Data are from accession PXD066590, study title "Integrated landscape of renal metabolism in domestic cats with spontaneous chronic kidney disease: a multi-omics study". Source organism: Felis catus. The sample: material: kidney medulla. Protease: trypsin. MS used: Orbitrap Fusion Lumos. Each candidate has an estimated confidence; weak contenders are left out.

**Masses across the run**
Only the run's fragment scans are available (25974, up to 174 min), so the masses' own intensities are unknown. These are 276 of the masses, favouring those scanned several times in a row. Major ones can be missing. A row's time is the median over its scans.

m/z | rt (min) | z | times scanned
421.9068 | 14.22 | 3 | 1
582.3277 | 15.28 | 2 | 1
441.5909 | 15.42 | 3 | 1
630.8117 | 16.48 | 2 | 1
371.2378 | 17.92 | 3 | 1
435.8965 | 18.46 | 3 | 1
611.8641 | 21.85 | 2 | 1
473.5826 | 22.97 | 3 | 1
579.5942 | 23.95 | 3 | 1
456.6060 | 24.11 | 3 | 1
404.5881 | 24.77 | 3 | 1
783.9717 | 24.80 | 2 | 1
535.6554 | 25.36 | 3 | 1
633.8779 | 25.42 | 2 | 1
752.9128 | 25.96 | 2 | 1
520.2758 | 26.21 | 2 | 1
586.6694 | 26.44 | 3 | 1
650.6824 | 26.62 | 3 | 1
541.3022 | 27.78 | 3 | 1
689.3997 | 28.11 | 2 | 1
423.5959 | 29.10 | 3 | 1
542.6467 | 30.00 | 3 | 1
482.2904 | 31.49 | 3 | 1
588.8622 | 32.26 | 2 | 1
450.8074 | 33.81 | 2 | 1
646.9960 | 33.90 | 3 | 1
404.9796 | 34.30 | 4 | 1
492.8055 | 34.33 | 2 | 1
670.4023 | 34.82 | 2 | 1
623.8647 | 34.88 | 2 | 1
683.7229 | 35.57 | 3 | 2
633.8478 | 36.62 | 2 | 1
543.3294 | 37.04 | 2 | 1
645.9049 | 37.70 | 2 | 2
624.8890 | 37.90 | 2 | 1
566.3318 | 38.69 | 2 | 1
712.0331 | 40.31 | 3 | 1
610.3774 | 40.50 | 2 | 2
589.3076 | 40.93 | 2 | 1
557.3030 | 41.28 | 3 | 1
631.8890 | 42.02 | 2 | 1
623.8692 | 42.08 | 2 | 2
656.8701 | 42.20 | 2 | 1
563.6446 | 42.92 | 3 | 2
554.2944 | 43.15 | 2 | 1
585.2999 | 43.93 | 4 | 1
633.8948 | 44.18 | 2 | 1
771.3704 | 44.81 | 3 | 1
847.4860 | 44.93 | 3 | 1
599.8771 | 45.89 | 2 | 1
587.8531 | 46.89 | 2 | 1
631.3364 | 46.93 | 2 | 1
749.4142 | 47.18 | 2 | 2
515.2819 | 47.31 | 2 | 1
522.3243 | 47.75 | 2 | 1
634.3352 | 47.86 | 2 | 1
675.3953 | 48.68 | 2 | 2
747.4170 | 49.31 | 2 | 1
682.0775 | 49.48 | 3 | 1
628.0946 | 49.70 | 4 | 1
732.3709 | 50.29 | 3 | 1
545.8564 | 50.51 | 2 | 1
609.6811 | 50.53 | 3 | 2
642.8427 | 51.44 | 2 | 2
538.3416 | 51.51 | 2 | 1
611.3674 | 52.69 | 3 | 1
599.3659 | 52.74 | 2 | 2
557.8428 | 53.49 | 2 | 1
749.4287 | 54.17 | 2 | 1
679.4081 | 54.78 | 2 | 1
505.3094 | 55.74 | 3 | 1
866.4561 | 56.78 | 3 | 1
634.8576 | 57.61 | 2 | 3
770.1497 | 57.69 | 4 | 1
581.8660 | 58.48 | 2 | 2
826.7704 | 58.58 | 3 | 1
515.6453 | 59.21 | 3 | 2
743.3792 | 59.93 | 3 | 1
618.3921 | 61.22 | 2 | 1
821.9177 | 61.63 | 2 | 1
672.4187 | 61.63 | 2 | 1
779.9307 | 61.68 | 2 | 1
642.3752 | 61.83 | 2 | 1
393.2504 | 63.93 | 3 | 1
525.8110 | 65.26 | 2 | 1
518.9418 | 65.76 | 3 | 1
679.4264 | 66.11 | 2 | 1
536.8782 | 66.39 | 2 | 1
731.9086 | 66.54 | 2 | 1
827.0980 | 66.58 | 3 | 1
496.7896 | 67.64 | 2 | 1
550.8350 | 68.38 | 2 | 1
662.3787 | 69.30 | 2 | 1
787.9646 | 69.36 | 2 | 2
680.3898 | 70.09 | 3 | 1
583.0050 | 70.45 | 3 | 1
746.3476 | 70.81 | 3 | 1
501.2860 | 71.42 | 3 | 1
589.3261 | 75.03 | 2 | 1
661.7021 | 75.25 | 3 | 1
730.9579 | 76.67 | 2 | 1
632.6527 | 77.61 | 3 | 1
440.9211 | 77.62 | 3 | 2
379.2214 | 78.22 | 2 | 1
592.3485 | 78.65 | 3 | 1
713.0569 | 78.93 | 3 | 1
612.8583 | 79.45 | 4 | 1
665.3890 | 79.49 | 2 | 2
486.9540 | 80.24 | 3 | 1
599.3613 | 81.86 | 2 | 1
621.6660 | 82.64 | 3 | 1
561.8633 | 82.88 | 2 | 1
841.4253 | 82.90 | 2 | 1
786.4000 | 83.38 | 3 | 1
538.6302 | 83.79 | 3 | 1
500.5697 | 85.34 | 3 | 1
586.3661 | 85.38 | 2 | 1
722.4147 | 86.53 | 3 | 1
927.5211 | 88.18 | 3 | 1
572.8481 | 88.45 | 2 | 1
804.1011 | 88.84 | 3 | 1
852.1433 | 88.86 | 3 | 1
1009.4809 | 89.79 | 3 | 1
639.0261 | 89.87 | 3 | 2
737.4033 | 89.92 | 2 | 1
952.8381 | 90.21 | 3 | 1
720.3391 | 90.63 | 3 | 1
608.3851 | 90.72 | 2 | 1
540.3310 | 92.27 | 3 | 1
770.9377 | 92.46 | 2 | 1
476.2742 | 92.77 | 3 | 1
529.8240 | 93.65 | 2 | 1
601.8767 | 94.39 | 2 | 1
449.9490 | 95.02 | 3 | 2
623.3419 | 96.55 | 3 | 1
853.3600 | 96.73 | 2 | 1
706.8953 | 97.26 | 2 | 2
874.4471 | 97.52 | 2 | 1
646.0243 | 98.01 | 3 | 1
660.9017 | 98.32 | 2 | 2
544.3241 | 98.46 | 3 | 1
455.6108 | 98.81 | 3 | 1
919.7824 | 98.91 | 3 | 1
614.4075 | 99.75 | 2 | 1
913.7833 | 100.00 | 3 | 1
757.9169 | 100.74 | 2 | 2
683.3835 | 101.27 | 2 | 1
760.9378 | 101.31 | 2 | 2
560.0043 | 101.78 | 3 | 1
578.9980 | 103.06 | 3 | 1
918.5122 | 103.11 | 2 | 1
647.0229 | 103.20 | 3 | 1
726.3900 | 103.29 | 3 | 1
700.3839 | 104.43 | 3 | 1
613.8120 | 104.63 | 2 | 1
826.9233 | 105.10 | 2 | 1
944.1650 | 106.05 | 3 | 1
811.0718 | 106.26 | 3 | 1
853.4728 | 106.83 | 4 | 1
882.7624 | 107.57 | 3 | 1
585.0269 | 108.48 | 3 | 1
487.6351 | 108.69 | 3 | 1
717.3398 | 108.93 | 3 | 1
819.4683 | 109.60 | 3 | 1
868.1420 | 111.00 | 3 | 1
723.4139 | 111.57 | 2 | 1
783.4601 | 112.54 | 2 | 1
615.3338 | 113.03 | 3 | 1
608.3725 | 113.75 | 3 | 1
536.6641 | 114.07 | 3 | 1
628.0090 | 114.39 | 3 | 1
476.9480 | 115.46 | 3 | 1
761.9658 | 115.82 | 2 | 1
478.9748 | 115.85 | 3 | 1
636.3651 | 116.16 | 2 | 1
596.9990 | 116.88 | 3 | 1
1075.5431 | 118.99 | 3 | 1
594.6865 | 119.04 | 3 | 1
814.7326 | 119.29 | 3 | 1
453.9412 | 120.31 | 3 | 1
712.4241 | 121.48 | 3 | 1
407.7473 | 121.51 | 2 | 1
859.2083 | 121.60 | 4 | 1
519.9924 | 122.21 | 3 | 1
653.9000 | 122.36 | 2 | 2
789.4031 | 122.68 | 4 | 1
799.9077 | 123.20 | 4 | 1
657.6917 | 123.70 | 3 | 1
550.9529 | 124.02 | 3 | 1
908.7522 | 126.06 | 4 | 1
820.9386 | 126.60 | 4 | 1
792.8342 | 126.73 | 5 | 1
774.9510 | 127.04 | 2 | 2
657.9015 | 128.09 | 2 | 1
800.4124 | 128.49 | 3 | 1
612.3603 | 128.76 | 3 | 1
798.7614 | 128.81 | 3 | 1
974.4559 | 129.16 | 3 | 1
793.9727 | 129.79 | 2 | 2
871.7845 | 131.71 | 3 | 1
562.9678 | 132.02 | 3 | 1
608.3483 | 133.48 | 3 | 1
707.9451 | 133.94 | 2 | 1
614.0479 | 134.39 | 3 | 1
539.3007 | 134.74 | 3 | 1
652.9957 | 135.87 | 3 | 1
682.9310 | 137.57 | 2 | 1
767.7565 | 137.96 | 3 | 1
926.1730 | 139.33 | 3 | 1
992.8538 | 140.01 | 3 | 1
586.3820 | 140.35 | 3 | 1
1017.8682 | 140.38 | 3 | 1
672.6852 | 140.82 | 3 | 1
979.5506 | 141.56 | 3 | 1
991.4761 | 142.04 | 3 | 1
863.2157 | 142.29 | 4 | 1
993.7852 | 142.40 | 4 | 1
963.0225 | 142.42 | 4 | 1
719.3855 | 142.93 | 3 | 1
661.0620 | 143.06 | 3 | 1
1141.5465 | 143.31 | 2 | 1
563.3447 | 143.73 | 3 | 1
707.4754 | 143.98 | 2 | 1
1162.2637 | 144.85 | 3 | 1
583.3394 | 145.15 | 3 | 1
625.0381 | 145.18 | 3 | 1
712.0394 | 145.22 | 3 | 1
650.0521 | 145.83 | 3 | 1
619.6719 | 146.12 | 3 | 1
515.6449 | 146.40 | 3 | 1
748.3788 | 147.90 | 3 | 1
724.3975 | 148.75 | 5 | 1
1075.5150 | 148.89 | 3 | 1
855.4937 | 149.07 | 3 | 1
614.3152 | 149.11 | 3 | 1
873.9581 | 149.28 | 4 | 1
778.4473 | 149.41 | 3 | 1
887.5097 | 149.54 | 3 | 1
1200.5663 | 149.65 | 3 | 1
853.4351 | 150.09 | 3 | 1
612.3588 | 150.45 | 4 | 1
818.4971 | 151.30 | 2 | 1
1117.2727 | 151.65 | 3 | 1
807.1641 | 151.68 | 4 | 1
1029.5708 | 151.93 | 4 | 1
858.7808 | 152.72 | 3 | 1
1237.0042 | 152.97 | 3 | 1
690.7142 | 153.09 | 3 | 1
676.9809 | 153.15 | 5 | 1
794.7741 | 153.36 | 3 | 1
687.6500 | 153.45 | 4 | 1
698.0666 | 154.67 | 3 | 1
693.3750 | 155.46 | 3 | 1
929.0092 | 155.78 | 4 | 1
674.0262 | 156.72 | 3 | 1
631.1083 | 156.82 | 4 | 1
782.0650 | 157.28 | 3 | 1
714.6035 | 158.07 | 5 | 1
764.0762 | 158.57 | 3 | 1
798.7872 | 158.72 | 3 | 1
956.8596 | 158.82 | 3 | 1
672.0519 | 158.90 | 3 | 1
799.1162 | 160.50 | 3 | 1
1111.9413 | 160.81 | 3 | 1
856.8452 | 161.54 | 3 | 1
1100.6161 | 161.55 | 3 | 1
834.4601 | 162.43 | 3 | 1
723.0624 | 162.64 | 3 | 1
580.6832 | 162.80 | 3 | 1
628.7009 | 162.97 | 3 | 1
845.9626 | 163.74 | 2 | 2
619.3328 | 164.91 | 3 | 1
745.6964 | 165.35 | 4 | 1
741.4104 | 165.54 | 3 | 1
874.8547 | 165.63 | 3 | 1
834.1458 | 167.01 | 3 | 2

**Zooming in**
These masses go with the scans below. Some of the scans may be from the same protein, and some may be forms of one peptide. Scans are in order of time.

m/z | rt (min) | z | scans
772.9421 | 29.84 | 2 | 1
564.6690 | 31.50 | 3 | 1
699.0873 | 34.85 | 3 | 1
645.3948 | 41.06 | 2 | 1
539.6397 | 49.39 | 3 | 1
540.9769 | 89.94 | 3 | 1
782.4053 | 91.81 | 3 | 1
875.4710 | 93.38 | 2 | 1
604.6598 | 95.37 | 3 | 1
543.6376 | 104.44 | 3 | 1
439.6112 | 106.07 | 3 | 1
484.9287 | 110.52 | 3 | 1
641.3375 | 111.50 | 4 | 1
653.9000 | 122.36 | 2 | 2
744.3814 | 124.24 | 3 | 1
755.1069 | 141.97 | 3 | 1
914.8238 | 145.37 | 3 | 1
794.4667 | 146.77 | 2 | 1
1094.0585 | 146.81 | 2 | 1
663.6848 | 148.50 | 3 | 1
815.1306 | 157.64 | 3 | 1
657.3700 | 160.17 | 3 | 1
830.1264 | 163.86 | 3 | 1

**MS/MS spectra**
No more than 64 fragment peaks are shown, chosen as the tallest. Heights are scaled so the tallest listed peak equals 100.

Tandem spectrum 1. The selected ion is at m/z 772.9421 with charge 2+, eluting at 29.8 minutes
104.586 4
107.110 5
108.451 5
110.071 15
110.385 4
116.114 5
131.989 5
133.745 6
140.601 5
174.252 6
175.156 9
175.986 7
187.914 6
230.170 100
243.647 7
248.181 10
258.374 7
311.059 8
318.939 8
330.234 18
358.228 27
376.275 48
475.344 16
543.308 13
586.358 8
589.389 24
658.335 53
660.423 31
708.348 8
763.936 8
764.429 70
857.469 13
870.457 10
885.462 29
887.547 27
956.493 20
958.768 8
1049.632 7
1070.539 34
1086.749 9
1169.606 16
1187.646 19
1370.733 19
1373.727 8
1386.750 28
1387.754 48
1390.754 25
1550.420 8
Ions assigned:
- 376.28: y1 +K(+229.16)
- 475.34: y2 +V
- 589.39: y3 +N
- 660.42: y4 +A
- 887.55: y6 +NL
- 1187.65: y9 +GQD
- 358.23: b1 +(+229.16)-Q
- 543.31: b3 +GQ
- 658.34: b4 +D
- 885.46: b6 +NL
- 956.49: b7 +A
- 1070.54: b8 +N
- 1169.61: b9 +V
- 330.23: a1
- 857.47: a6
- 763.94: parent-H2O²⁺
- 764.43: parent-NH3²⁺
- 230.17: whole tag
Assignment: (+229.16)-QGQDNLANVK(+229.16)
Confidence: very strong
Alternative assignments: none in contention

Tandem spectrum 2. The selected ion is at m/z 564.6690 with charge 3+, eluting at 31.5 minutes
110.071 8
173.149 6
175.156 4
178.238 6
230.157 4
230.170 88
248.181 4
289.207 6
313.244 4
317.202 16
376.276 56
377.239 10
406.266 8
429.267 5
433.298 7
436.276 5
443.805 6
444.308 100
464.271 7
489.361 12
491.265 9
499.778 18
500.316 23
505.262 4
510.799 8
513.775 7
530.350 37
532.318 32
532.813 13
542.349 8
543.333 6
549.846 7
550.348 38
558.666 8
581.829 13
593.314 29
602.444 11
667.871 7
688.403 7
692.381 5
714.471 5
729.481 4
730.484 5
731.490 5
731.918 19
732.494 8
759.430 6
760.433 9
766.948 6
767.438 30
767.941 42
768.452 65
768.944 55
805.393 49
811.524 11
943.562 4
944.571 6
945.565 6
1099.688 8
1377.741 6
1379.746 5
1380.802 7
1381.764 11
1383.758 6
Ions assigned:
- 376.28: y1 +K(+229.16)
- 433.30: y2 +G
- 530.35: y3 +P
- 444.31: y4²⁺ +K(+229.16)
- 1099.69: y6 +PD
- 550.35: y6²⁺
- 688.40: y8²⁺ +FE
- 317.20: b1 +(+229.16)-S
- 464.27: b2 +F
- 593.31: b3 +E
- 805.39: b5 +PD
- 581.83: b6²⁺ +K(+229.16)
- 289.21: a1
- 436.28: a2
- 558.67: parent-H2O³⁺
- 230.17: whole tag
Assignment: (+229.16)-SFEPDK(+229.16)PGK(+229.16)
Confidence: very strong
Alternative assignments: none in contention

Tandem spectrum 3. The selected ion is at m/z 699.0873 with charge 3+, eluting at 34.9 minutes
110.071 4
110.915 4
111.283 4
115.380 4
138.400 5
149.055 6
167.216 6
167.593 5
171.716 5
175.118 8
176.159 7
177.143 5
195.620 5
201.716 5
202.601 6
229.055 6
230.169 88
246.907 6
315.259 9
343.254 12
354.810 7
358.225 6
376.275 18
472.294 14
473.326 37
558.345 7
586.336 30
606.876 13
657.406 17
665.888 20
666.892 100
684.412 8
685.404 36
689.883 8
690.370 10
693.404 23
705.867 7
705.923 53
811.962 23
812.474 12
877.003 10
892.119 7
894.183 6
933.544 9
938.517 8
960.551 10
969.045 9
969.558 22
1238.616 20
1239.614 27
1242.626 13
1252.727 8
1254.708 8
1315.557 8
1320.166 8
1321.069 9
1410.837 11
Ions assigned:
- 376.28: y1 +K(+229.16)
- 473.33: y2 +P
- 606.88: y7²⁺
- 1410.84: y9 +PT
- 705.92: y9²⁺
- 812.47: y11²⁺ +NV
- 877.00: y12²⁺ +E
- 343.25: b1 +(+229.16)-I
- 472.29: b2 +E
- 586.34: b3 +N
- 685.40: b4 +V
- 811.96: b11²⁺
- 315.26: a1
- 558.35: a3
- 657.41: a4
- 693.40: parent-NH3³⁺
- 230.17: whole tag
Assignment: (+229.16)-IENVPTGPNNK(+229.16)PK(+229.16)
Confidence: very strong
Alternative assignments: none in contention

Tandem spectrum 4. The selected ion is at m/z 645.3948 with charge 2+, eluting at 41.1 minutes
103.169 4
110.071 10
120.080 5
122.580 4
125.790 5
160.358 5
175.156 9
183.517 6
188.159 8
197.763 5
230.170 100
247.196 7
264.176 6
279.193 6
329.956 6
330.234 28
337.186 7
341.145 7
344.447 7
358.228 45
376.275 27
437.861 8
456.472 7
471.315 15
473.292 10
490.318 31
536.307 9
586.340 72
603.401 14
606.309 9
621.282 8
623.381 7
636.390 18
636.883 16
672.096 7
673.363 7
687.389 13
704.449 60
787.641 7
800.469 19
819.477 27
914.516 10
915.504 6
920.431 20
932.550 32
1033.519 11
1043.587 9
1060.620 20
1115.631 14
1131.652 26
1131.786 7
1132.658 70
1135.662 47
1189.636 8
Ions assigned:
- 376.28: y1 +K(+229.16)
- 490.32: y2 +N
- 603.40: y3 +L
- 704.45: y4 +T
- 819.48: y5 +D
- 358.23: b1 +(+229.16)-Q
- 471.32: b2 +L
- 586.34: b3 +D
- 687.39: b4 +T
- 800.47: b5 +L
- 914.52: b6 +N
- 473.29: y2-NH3
- 330.23: a1
- 636.39: parent-H2O²⁺
- 636.88: parent-NH3²⁺
- 230.17: whole tag
Assignment: (+229.16)-QLDTLNK(+229.16)
Confidence: very strong
Alternative assignments: none in contention

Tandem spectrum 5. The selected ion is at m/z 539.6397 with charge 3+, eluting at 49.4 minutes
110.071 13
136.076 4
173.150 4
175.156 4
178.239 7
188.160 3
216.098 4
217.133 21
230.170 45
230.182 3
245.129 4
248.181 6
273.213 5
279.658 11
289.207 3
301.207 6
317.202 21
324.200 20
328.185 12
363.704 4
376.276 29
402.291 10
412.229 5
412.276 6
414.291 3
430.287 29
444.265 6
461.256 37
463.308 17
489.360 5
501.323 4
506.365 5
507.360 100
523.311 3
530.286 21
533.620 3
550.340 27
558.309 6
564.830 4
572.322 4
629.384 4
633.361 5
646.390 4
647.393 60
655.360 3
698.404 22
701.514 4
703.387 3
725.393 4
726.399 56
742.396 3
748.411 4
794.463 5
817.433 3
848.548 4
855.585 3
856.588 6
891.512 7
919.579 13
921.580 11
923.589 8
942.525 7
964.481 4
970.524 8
Ions assigned:
- 376.28: y1 +K(+229.16)
- 463.31: y2 +S
- 550.34: y3 +S
- 647.39: y4 +P
- 324.20: y4²⁺
- 794.46: y5 +F
- 891.51: y6 +P
- 317.20: b1 +(+229.16)-S
- 461.26: b3 +SG
- 558.31: b4 +P
- 655.36: b5 +P
- 726.40: b6 +A
- 970.52: b8 +PF
- 629.38: y4-H2O
- 289.21: a1
- 698.40: a6
- 942.53: a8
- 230.17: whole tag
Assignment: (+229.16)-SSGPPAPFPSSK(+229.16)
Confidence: very strong
Alternative assignments: none in contention

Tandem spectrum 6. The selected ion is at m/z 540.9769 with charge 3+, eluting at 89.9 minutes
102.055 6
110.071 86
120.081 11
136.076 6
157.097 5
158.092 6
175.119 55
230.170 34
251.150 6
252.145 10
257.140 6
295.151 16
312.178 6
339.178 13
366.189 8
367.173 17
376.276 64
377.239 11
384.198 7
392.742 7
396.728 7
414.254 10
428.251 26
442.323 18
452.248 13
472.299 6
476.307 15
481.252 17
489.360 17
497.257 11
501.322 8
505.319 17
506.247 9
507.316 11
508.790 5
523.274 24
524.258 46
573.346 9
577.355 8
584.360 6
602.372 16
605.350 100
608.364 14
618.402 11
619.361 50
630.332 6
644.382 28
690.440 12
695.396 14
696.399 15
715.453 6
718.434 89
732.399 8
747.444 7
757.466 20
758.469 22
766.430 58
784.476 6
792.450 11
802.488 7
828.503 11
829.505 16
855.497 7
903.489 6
Ions assigned:
- 376.28: y1 +K(+229.16)
- 505.32: y2 +E
- 619.36: y3 +N
- 766.43: y4 +F
- 903.49: y5 +H
- 452.25: y5²⁺
- 508.79: y6²⁺ +I
- 377.24: b1 +(+229.16)-F
- 476.31: b2 +V
- 605.35: b3 +E
- 718.43: b4 +I
- 855.50: b5 +H
- 428.25: b5²⁺
- 577.36: a3
- 690.44: a4
- 251.15: int IH
- 102.06: immonium E
- 110.07: immonium H
- 120.08: immonium F
- 230.17: whole tag
Assignment: (+229.16)-FVEIHFNEK(+229.16)
Confidence: very strong
Alternative assignments: none in contention

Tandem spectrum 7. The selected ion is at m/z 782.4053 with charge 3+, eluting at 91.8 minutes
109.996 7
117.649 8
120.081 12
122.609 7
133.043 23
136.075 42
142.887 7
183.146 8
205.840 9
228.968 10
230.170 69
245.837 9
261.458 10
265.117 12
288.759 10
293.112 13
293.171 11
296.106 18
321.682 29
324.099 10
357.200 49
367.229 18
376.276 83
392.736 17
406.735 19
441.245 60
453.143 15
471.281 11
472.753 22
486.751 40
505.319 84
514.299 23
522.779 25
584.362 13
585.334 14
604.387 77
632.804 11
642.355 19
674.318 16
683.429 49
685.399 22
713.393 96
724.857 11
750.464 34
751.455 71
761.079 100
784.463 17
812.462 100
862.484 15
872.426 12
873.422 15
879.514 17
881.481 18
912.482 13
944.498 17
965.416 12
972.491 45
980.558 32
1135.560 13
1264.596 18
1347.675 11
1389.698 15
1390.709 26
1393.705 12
Ions assigned:
- 376.28: y1 +K(+229.16)
- 505.32: y2 +E
- 604.39: y3 +V
- 751.46: y4 +F
- 879.51: y5 +Q
- 980.56: y6 +T
- 367.23: b1 +(+229.16)-H
- 514.30: b2 +F
- 585.33: b3 +A
- 293.17: b3²⁺
- 642.36: b4 +G
- 321.68: b4²⁺
- 713.39: b5 +A
- 357.20: b5²⁺
- 812.46: b6 +V
- 406.74: b6²⁺
- 972.49: b7 +C(+57.02)
- 486.75: b7²⁺
- 1135.56: b8 +Y
- 1264.60: b9 +E
- 632.80: b9²⁺
- 862.48: y5-NH3
- 872.43: y13-NH3²⁺
- 674.32: b10-H2O²⁺
- 685.40: a5
- 784.46: a6
- 944.50: a7
- 265.12: int YE-CO
- 293.11: int YE
- 296.11: int C(+57.02)Y-CO
- 324.10: int C(+57.02)Y
- 453.14: int C(+57.02)YE
- 120.08: immonium F
- 133.04: immonium C(cam)
- 136.08: immonium Y
- 230.17: whole tag
Assignment: (+229.16)-HFAGAVC(+57.02)YETTQFVEK(+229.16)
Confidence: very strong
Alternative assignments: none in contention

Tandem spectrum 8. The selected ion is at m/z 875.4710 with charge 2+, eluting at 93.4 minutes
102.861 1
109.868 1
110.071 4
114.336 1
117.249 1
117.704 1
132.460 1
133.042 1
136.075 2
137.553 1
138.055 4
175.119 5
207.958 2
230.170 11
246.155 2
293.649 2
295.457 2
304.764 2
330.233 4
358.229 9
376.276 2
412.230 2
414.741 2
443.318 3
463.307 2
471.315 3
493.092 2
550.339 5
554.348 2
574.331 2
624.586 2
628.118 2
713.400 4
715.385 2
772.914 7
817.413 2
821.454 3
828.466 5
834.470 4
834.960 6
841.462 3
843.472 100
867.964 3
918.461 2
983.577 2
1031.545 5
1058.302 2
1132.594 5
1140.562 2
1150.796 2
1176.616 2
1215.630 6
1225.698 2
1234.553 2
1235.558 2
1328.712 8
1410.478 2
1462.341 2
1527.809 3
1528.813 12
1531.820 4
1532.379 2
Ions assigned:
- 175.12: y1 +R
- 246.16: y2 +A
- 574.33: y5 +LSQ
- 817.41: y7 +NE
- 918.46: y8 +T
- 1031.55: y9 +L
- 1132.59: y10 +T
- 358.23: b1 +(+229.16)-Q
- 471.32: b2 +L
- 1176.62: b8
- 1215.63: y11-CH4SO
- 1328.71: y12-CH4SO
- 554.35: b3-CH4SO
- 983.58: b7-CH4SO
- 1225.70: b9-CH4SO
- 330.23: a1
- 443.32: a2
- 843.47: parent-CH4SO²⁺
- 230.17: whole tag
Assignment: (+229.16)-QLM(+15.99)TLTNELSQAR
Confidence: strong
Alternative assignments: none in contention
Further peaks fit a co-eluting peptide: (+229.16)-EDQLLC(+57.02)MDC(+57.02)YSHQYSSK(+229.16) (3+, m/z 874.74): y1 376.28, y2 463.31, y3 550.34, y4 713.40, b4 715.39, b5 828.47, y5 841.46

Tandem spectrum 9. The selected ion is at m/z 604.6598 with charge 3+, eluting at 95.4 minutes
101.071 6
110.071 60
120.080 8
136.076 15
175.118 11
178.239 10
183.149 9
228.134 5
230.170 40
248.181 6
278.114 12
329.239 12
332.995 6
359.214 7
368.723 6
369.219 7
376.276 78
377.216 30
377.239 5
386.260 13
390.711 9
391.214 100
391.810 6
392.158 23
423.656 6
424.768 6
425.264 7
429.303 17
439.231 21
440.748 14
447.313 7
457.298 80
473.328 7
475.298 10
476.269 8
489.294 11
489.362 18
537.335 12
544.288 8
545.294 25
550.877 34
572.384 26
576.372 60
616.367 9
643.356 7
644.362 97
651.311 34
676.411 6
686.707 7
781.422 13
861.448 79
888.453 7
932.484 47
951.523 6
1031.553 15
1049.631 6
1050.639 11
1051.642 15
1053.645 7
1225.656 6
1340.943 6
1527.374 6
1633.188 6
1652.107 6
Ions assigned:
- 175.12: y1 +R
- 439.23: y3 +TY
- 651.31: y5 +PD
- 861.45: y7 +PL
- 932.48: y8 +A
- 1031.55: y9 +V
- 359.21: b1 +(+229.16)-E
- 545.29: b2 +W
- 644.36: b3 +V
- 781.42: b4 +H
- 391.21: b4²⁺
- 440.75: b5²⁺ +V
- 951.52: b6 +A
- 476.27: b6²⁺
- 616.37: a3
- 110.07: immonium H
- 136.08: immonium Y
- 230.17: whole tag
Assignment: (+229.16)-EWVHVAPLPDTYR
Confidence: very strong
Alternative assignments: none in contention

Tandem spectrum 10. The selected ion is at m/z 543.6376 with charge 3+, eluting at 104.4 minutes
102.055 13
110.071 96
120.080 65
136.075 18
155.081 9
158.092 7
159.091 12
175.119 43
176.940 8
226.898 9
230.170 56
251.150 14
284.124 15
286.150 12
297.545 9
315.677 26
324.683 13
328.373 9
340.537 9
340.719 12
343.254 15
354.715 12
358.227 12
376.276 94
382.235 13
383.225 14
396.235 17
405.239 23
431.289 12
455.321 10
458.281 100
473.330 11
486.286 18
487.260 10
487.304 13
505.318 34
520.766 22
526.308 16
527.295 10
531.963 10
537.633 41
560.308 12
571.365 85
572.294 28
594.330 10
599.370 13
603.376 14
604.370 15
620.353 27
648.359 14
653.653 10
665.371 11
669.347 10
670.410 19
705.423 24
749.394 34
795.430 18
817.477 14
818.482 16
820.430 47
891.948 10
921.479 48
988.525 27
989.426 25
Ions assigned:
- 175.12: y1 +R
- 620.35: y5
- 749.39: y6 +E
- 820.43: y7 +A
- 921.48: y8 +T
- 343.25: b1 +(+229.16)-L
- 458.28: b2 +D
- 571.37: b3 +L
- 354.72: b4²⁺ +H
- 405.24: b5²⁺ +T
- 158.09: y1-NH3
- 520.77: y9-H2O²⁺
- 396.24: b5-H2O²⁺
- 560.31: b8-H2O²⁺
- 537.63: parent-H2O³⁺
- 251.15: int LH
- 102.06: immonium E
- 110.07: immonium H
- 120.08: immonium F
- 230.17: whole tag
Assignment: (+229.16)-LDLHTAEQAFVR
Confidence: very strong
Alternative assignments: none in contention

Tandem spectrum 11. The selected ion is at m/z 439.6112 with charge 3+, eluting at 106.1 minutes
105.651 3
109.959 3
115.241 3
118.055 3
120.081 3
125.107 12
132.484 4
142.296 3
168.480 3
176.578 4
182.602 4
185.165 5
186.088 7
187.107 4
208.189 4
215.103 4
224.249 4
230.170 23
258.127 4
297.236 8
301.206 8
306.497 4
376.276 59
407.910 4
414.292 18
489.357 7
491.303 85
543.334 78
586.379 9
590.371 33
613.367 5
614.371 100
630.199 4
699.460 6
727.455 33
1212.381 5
Ions assigned:
- 376.28: y1 +K(+229.16)
- 491.30: y2 +D
- 590.37: y3 +V
- 301.21: b1 +(+229.16)-A
- 414.29: b2 +L
- 543.33: b3 +E
- 614.37: b4 +A
- 727.46: b5 +L
- 586.38: a4
- 699.46: a5
- 187.11: int VD-CO
- 215.10: int VD
- 230.17: whole tag
Assignment: (+229.16)-ALEALVDK(+229.16)
Confidence: very strong
Alternative assignments: none in contention

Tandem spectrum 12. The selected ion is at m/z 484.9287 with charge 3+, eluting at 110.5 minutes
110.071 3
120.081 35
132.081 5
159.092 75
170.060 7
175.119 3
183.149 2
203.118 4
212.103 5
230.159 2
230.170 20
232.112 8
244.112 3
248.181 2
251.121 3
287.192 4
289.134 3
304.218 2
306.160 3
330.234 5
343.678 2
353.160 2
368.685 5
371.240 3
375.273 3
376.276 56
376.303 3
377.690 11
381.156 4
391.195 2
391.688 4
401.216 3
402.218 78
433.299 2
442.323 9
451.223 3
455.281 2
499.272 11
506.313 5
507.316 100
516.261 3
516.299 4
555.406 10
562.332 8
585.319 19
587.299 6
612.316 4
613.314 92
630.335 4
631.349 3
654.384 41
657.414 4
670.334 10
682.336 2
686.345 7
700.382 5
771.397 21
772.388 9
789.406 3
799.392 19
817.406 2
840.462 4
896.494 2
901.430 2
Ions assigned:
- 376.28: y1 +K(+229.16)
- 507.32: y2 +M
- 654.38: y3 +F
- 840.46: y4 +W
- 287.19: b1 +(+229.16)-G
- 402.22: b2 +D
- 499.27: b3 +P
- 613.31: b4 +N
- 799.39: b5 +W
- 585.32: a4
- 771.40: a5
- 212.10: int PN
- 120.08: immonium F
- 159.09: immonium W
- 230.17: whole tag
Assignment: (+229.16)-GDPNWFMK(+229.16)
Confidence: very strong
Alternative assignments: none in contention

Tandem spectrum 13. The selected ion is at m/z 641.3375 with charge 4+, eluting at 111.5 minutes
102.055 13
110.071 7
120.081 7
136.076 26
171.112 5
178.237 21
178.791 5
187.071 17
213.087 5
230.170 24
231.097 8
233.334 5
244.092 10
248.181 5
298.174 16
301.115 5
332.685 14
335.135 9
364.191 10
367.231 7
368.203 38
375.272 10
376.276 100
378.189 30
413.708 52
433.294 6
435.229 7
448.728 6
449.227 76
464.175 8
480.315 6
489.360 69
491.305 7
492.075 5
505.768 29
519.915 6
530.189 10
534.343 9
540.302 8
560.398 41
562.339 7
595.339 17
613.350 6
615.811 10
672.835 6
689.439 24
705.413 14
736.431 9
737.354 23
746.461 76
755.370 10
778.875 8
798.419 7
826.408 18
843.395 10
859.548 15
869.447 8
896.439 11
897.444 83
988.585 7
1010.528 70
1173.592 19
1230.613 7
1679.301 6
Ions assigned:
- 376.28: y1 +K(+229.16)
- 489.36: y2 +L
- 560.40: y3 +A
- 689.44: y4 +E
- 746.46: y5 +G
- 859.55: y6 +I
- 988.59: y7 +E
- 367.23: b1 +(+229.16)-H
- 480.32: b2 +I
- 595.34: b3 +D
- 298.17: b3²⁺
- 755.37: b4 +C(+57.02)
- 378.19: b4²⁺
- 826.41: b5 +A
- 413.71: b5²⁺
- 897.44: b6 +A
- 449.23: b6²⁺
- 1010.53: b7 +I
- 505.77: b7²⁺
- 1173.59: b8 +Y
- 1230.61: b9 +G
- 615.81: b9²⁺
- 672.84: b10²⁺ +N
- 737.35: b11²⁺ +E
- 778.88: b12-H2O²⁺
- 843.40: b13-H2O²⁺
- 798.42: a5
- 869.45: a6
- 171.11: int IG
- 187.07: int GE
- 213.09: int ET-H2O
- 231.10: int ET
- 244.09: int NE
- 301.12: int GNE
- 335.14: int YGN
- 464.18: int YGNE
- 102.06: immonium E
- 110.07: immonium H
- 136.08: immonium Y
- 230.17: whole tag
Assignment: (+229.16)-HIDC(+57.02)AAIYGNETEIGEALK(+229.16)
Confidence: very strong
Alternative assignments: none in contention

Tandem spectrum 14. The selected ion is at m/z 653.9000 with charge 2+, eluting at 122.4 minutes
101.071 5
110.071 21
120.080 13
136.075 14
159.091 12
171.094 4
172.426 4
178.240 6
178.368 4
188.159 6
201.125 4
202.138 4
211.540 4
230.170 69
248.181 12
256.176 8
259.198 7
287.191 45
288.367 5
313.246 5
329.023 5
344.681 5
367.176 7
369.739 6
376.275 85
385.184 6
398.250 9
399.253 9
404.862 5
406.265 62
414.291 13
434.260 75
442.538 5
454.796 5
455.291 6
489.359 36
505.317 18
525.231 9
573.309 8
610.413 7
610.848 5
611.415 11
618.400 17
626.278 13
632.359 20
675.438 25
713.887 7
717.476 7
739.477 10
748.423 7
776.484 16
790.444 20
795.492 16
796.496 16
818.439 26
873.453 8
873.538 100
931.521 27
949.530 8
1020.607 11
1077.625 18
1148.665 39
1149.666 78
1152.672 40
Ions assigned:
- 376.28: y1 +K(+229.16)
- 489.36: y2 +L
- 675.44: y3 +W
- 776.48: y4 +T
- 873.54: y5 +P
- 1020.61: y6 +F
- 287.19: b1 +(+229.16)-G
- 434.26: b2 +F
- 632.36: b4 +PT
- 818.44: b5 +W
- 931.52: b6 +L
- 259.20: a1
- 406.27: a2
- 790.44: a5
- 367.18: int PTW-H2O
- 385.18: int PTW
- 120.08: immonium F
- 159.09: immonium W
- 230.17: whole tag
Assignment: (+229.16)-GFPTWLK(+229.16)
Confidence: very strong
Alternative assignments: none in contention

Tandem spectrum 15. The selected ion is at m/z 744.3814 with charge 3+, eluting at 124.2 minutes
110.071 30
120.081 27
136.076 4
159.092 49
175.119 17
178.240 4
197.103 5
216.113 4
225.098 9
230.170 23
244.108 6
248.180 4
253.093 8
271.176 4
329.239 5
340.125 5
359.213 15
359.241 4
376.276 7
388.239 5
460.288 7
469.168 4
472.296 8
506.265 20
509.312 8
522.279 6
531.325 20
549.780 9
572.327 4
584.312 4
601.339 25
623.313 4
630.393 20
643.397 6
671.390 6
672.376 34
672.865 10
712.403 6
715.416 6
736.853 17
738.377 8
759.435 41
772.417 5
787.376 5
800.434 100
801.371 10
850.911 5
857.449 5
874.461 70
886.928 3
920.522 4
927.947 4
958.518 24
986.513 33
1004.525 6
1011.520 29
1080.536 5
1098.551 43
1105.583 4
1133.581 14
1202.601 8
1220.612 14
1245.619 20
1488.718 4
Ions assigned:
- 175.12: y1 +R
- 359.24: y3 +AL
- 460.29: y4 +T
- 531.33: y5 +A
- 630.39: y6 +V
- 759.44: y7 +E
- 874.46: y8 +D
- 1011.52: y9 +H
- 506.27: y9²⁺
- 1098.55: y10 +S
- 549.78: y10²⁺
- 1245.62: y11 +F
- 623.31: y11²⁺
- 1488.72: y13 +GW
- 359.21: b1 +(+229.16)-E
- 472.30: b2 +L
- 601.34: b3 +E
- 672.38: b4 +A
- 800.43: b6 +AG
- 986.51: b7 +W
- 1133.58: b8 +F
- 1220.61: b9 +S
- 736.85: b11²⁺ +HD
- 801.37: b12²⁺ +E
- 850.91: b13²⁺ +V
- 271.18: y2-NH3
- 1080.54: y10-H2O
- 1202.60: b9-H2O
- 927.95: b15-H2O²⁺
- 958.52: a7
- 1105.58: a8
- 738.38: parent-H2O³⁺
- 197.10: int SH-CO
- 216.11: int GW-CO
- 225.10: int SH
- 244.11: int GW
- 253.09: int HD
- 340.13: int SHD
- 469.17: int SHDE
- 110.07: immonium H
- 120.08: immonium F
- 159.09: immonium W
- 230.17: whole tag
Assignment: (+229.16)-ELEAAGWFSHDEVATALR
Confidence: very strong
Alternative assignments: none in contention

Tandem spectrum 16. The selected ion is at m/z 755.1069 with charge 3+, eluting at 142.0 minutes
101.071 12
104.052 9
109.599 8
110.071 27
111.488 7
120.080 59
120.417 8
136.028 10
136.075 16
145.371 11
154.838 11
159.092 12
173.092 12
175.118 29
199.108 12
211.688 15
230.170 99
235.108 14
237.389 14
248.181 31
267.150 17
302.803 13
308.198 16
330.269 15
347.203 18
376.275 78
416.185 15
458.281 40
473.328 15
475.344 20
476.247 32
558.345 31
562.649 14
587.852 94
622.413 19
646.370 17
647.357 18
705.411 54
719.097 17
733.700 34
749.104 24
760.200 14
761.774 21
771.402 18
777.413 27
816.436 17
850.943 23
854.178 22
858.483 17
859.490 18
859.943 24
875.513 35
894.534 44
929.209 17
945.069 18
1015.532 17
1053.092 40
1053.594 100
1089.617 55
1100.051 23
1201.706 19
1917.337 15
Ions assigned:
- 175.12: y1 +R
- 347.20: y3 +AT
- 476.25: y4 +E
- 587.85: y8²⁺
- 558.35: b4
- 705.41: b5 +F
- 875.51: b7 +IG
- 1089.62: b9 +VD
- 894.53: b13²⁺
- 749.10: parent-H2O³⁺
- 120.08: immonium F
- 230.17: whole tag
Assignment: (+229.16)-GTGLFIGVDLIK(+229.16)DEATR
Confidence: strong
Alternative assignments: none in contention

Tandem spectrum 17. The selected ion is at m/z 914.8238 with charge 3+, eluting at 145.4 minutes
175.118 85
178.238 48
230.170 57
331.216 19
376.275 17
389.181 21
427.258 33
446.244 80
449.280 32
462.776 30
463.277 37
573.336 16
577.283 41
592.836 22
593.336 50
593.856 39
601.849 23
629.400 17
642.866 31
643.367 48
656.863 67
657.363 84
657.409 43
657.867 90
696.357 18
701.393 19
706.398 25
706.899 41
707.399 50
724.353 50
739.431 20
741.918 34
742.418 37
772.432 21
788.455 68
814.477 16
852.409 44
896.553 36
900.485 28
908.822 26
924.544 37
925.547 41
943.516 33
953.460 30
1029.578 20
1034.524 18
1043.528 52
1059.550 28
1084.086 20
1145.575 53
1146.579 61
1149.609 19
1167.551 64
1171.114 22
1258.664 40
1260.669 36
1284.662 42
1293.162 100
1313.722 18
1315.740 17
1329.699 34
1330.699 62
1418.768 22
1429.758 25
Ions assigned:
- 175.12: y1 +R
- 657.41: y6
- 772.43: y7 +D
- 593.86: y9²⁺ +GK(+229.16)
- 1315.74: y10 +E
- 788.46: y12²⁺ +LF
- 331.22: b1 +(+229.16)-T
- 446.24: b2 +D
- 577.28: b3 +M
- 724.35: b4 +F
- 852.41: b5 +Q
- 953.46: b6 +T
- 1167.55: b8 +VD
- 1043.53: b14²⁺
- 1171.11: b17²⁺ +LAA
- 1284.66: b19²⁺ +VQ
- 1034.52: b7-H2O
- 696.36: a4
- 908.82: parent-H2O³⁺
- 230.17: whole tag
Assignment: (+229.16)-TDMFQTVDLFEGK(+229.16)DLAAVQR
Confidence: very strong
Alternative assignments: none in contention
Further peaks fit a co-eluting peptide: (+229.16)-RLEQPAPYQVALSDELQALVDR (3+, m/z 914.17): y5 573.34, y6 701.39, y7 814.48, b6 924.54, y8 943.52, y10 1145.58, y11 1258.66, y12 1329.70

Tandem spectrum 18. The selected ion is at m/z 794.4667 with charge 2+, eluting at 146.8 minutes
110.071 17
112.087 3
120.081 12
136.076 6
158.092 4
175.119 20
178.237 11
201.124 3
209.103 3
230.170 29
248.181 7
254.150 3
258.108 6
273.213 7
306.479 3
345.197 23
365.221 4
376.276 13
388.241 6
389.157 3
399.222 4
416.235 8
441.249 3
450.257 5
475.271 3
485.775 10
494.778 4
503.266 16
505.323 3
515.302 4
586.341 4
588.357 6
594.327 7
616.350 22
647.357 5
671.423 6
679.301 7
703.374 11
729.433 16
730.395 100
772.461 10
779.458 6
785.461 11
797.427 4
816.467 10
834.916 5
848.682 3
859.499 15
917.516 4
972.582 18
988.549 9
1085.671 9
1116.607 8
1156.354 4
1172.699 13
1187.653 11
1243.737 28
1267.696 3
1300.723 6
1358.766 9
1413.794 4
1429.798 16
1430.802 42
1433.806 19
Ions assigned:
- 175.12: y1 +R
- 671.42: y6
- 772.46: y7 +T
- 859.50: y8 +S
- 972.58: y9 +L
- 1085.67: y10 +L
- 1172.70: y11 +S
- 1243.74: y12 +A
- 345.20: b1 +(+229.16)-D
- 416.24: b2 +A
- 503.27: b3 +S
- 616.35: b4 +L
- 729.43: b5 +L
- 816.47: b6 +S
- 917.52: b7 +T
- 988.55: b8 +A
- 1116.61: b9 +Q
- 1187.65: b10 +A
- 1300.72: b11 +L
- 158.09: y1-NH3
- 388.24: a2
- 475.27: a3
- 588.36: a4
- 785.46: parent-H2O²⁺
- 201.12: int SL
- 112.09: immonium R-NH3
- 230.17: whole tag
Assignment: (+229.16)-DASLLSTAQALLR
Confidence: very strong
Alternative assignments: none in contention

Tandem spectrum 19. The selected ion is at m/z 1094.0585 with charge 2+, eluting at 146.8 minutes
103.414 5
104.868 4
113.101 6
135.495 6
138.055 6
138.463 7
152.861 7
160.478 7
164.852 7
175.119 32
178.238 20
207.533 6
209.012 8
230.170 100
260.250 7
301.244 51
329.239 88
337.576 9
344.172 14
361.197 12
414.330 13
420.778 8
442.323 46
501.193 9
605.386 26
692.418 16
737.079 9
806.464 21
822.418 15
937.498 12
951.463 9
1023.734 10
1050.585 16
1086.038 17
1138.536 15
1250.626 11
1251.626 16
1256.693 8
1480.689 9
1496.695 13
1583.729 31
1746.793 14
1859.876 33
Ions assigned:
- 175.12: y1 +R
- 361.20: y2 +W
- 822.42: y6
- 951.46: y7 +E
- 1250.63: y10 +LGE
- 329.24: b1 +(+229.16)-V
- 442.32: b2 +L
- 605.39: b3 +Y
- 692.42: b4 +S
- 806.46: b5 +N
- 937.50: b6 +M
- 1050.59: b7 +L
- 344.17: y2-NH3
- 301.24: a1
- 414.33: a2
- 230.17: whole tag
- 1251.63: y10 isotope
Assignment: (+229.16)-VLYSNMLGEENAYLWR
Confidence: very strong
Alternative assignments: none in contention

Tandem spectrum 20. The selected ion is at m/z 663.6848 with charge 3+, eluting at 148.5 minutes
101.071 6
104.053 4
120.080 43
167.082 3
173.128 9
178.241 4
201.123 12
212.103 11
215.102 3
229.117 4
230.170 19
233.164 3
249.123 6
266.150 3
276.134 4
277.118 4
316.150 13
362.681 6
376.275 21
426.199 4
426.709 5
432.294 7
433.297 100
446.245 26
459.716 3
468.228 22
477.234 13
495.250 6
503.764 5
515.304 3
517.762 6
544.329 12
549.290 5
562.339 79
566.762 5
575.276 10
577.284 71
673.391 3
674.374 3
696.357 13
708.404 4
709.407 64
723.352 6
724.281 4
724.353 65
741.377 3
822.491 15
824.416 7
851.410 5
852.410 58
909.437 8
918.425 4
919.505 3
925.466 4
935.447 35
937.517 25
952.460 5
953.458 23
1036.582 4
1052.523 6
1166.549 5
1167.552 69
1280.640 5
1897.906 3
Relative to scan 17, the neutral mass is about 753.42 Da lighter. The peaks in common include scan 17's b2, b3, b4, b5, b6 and b8.
Ions assigned:
- 376.28: y1 +K(+229.16)
- 433.30: y2 +G
- 562.34: y3 +E
- 709.41: y4 +F
- 822.49: y5 +L
- 937.52: y6 +D
- 1036.58: y7 +V
- 446.25: b2 +(+229.16)-TD
- 577.28: b3 +M
- 724.35: b4 +F
- 852.41: b5 +Q
- 953.46: b6 +T
- 1052.52: b7 +V
- 1167.55: b8 +D
- 1280.64: b9 +L
- 544.33: y3-H2O
- 919.51: y6-H2O
- 935.45: b6-H2O
- 549.29: a3
- 696.36: a4
- 824.42: a5
- 925.47: a6
- 173.13: int TV-CO
- 201.12: int TV
- 215.10: int VD
- 229.12: int DL
- 249.12: int FE-CO
- 276.13: int FQ
- 277.12: int FE
- 316.15: int TVD
- 101.07: immonium Q
- 104.05: immonium M
- 120.08: immonium F
- 230.17: whole tag
Assignment: (+229.16)-TDMFQTVDLFEGK(+229.16)
Confidence: very strong
Alternative assignments: none in contention

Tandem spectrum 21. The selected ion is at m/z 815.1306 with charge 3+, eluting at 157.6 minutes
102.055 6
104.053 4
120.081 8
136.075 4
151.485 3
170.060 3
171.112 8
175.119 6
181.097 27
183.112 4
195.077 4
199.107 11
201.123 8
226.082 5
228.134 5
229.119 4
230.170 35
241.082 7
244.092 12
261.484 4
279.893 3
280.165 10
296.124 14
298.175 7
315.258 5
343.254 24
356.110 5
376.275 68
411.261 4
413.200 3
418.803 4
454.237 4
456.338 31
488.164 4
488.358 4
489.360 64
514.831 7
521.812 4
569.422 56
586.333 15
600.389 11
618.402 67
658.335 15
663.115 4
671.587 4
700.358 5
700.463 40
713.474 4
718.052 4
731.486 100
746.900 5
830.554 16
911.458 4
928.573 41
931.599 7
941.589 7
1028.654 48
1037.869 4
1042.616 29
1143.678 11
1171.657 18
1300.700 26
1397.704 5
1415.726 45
Ions assigned:
- 376.28: y1 +K(+229.16)
- 489.36: y2 +L
- 618.40: y3 +E
- 731.49: y4 +L
- 830.55: y5 +V
- 931.60: y6 +T
- 1028.65: y7 +P
- 514.83: y7²⁺
- 1143.68: y8 +D
- 343.25: b1 +(+229.16)-I
- 456.34: b2 +L
- 569.42: b3 +L
- 700.46: b4 +M
- 928.57: b6 +DL
- 1042.62: b7 +N
- 1171.66: b8 +E
- 1300.70: b9 +E
- 1415.73: b10 +D
- 600.39: y3-H2O
- 713.47: y4-H2O
- 315.26: a1
- 171.11: int PT-CO
- 181.10: int PT-H2O
- 183.11: int TV-H2O
- 199.11: int PT
- 201.12: int TV
- 226.08: int NE-H2O
- 228.13: int LN
- 229.12: int DL
- 244.09: int NE
- 280.17: int PTV-H2O
- 298.18: int PTV
- 411.26: int PTVL
- 413.20: int DPTV
- 488.16: int NEED
- 102.06: immonium E
- 104.05: immonium M
- 230.17: whole tag
Assignment: (+229.16)-ILLMDLNEEDPTVLELK(+229.16)
Confidence: very strong
Alternative assignments: none in contention

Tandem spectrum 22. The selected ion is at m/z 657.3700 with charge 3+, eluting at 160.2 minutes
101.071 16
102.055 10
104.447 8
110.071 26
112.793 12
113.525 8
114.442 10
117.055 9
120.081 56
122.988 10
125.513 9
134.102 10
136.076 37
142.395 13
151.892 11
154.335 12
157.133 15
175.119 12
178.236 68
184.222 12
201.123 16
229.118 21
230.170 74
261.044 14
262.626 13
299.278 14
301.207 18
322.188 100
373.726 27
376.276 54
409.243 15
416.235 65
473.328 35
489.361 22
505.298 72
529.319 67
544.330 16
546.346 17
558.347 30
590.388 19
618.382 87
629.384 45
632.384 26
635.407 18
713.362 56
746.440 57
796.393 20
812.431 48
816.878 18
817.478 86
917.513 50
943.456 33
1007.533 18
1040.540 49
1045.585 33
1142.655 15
Ions assigned:
- 175.12: y1 +R
- 322.19: y2 +F
- 713.36: y5 +YID
- 812.43: y6 +V
- 1040.54: y8 +DL
- 301.21: b1 +(+229.16)-A
- 505.30: b3 +FG
- 618.38: b4 +L
- 746.44: b5 +Q
- 817.48: b6 +A
- 1045.59: b8 +ID
- 590.39: a4
- 201.12: int ID-CO
- 229.12: int ID
- 101.07: immonium Q
- 120.08: immonium F
- 136.08: immonium Y
- 230.17: whole tag
Assignment: (+229.16)-AFGLQAIDLVYIDFR
Confidence: very strong
Alternative assignments: none in contention

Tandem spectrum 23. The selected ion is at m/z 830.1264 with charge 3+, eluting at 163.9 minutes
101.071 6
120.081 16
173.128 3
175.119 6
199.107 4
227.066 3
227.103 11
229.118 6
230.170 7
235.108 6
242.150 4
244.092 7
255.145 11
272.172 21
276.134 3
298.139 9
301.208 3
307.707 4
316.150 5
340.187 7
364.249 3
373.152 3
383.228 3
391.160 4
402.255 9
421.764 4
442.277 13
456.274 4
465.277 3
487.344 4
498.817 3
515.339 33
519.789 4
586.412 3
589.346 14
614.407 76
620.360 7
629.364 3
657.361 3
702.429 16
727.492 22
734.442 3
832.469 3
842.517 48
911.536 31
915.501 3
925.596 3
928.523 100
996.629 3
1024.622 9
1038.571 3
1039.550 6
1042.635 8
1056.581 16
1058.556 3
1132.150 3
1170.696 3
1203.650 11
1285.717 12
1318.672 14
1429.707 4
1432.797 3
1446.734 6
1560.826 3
Ions assigned:
- 175.12: y1 +R
- 272.17: y2 +P
- 442.28: y4 +GL
- 589.35: y5 +F
- 702.43: y6 +L
- 928.52: y8 +PE
- 1056.58: y9 +Q
- 1203.65: y10 +F
- 1318.67: y11 +D
- 1446.73: y12 +Q
- 301.21: b1 +(+229.16)-A
- 402.26: b2 +T
- 515.34: b3 +L
- 614.41: b4 +V
- 727.49: b5 +L
- 842.52: b6 +D
- 1042.64: b8 +SL
- 1170.70: b9 +Q
- 1285.72: b10 +D
- 1432.80: b11 +F
- 255.15: y2-NH3
- 1038.57: y9-H2O
- 1039.55: y9-NH3
- 519.79: y9-H2O²⁺
- 1429.71: y12-NH3
- 911.54: b7-H2O
- 1024.62: b8-H2O
- 487.34: a3
- 586.41: a4
- 199.11: int PE-CO
- 227.10: int PE
- 229.12: int LD
- 242.15: int LQ
- 244.09: int QD
- 276.13: int FQ
- 298.14: int LDS-H2O
- 316.15: int LDS
- 340.19: int PEL
- 391.16: int QDF
- 657.36: int PELFGL
- 101.07: immonium Q
- 120.08: immonium F
- 230.17: whole tag
Assignment: (+229.16)-ATLVLDSLQDFQPELFGLPR
Confidence: very strong
Alternative assignments: none in contention

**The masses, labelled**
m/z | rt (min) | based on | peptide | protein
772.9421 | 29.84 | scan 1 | (+229.16)-QGQDNLANVK(+229.16) | ERP29
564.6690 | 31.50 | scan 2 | (+229.16)-SFEPDK(+229.16)PGK(+229.16) | PON1
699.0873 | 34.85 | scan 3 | (+229.16)-IENVPTGPNNK(+229.16)PK(+229.16) | PPIH
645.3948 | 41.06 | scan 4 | (+229.16)-QLDTLNK(+229.16) | AKR1A1
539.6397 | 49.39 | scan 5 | (+229.16)-SSGPPAPFPSSK(+229.16) | OGDHL
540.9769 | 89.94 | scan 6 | (+229.16)-FVEIHFNEK(+229.16) | MYO6
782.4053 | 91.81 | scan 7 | (+229.16)-HFAGAVC(+57.02)YETTQFVEK(+229.16) | MYO6
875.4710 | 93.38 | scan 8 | (+229.16)-QLM(+15.99)TLTNELSQAR | EZR
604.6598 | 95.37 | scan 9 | (+229.16)-EWVHVAPLPDTYR | PHYKPL
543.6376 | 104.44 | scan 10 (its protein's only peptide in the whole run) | (+229.16)-LDLHTAEQAFVR | WDR35 (rests on one peptide)
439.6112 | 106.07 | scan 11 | (+229.16)-ALEALVDK(+229.16) | AKR1A1
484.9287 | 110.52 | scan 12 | (+229.16)-GDPNWFMK(+229.16) | TAGLN
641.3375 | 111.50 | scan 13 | (+229.16)-HIDC(+57.02)AAIYGNETEIGEALK(+229.16) | AKR1A1
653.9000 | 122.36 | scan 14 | (+229.16)-GFPTWLK(+229.16) | EZR
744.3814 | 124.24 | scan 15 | (+229.16)-ELEAAGWFSHDEVATALR | NUDT13
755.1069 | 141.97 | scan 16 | (+229.16)-GTGLFIGVDLIK(+229.16)DEATR | PHYKPL
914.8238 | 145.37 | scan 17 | (+229.16)-TDMFQTVDLFEGK(+229.16)DLAAVQR | TAGLN
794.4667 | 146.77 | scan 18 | (+229.16)-DASLLSTAQALLR | NUDT13
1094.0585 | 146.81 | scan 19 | (+229.16)-VLYSNMLGEENAYLWR | SLC25A3
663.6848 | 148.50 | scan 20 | (+229.16)-TDMFQTVDLFEGK(+229.16) | TAGLN
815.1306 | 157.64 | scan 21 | (+229.16)-ILLMDLNEEDPTVLELK(+229.16) | PON1
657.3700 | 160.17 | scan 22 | (+229.16)-AFGLQAIDLVYIDFR | CLYBL
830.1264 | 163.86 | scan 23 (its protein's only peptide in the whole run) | (+229.16)-ATLVLDSLQDFQPELFGLPR | PUDP (rests on one peptide)

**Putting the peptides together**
- Scans 2 and 21: 2 peptides of Paraoxonase (PON1, A0ABI7WBS0). These scans cover residues 76-101 of its 333 residues.
- Scans 4, 11 and 13: 3 peptides of Aldo-keto reductase family 1 member A1 (AKR1A1, A0ABI8A0B5). These scans cover residues 43-61, 146-153 and 288-294 of its 325 residues.
- Scans 6 and 7: 2 peptides of Unconventional myosin-VI (MYO6, A0ABI7XDY8). These scans cover residues 209-217 and 581-596 of its 1294 residues.
- Scans 8 and 14: 2 peptides of FERM domain-containing protein (EZR, A0ABI7YBG6). These scans cover residues 54-60 and 530-542 of its 603 residues.
- Scans 9 and 16: 2 peptides of 5-phosphohydroxy-L-lysine phospho-lyase (PHYKPL, A0ABI7ZHG5). These scans cover residues 290-302 and 489-505 of its 577 residues.
- Scans 12, 17 and 20: 3 peptides of Transgelin (TAGLN, A0ABI8ADB1). These scans cover residues 138-157 and 176-183 of its 230 residues.
- Scans 15 and 18: 2 peptides of NAD(+) diphosphatase (NUDT13, A0ABI7ZQ66). These scans cover residues 149-161 and 293-310 of its 350 residues.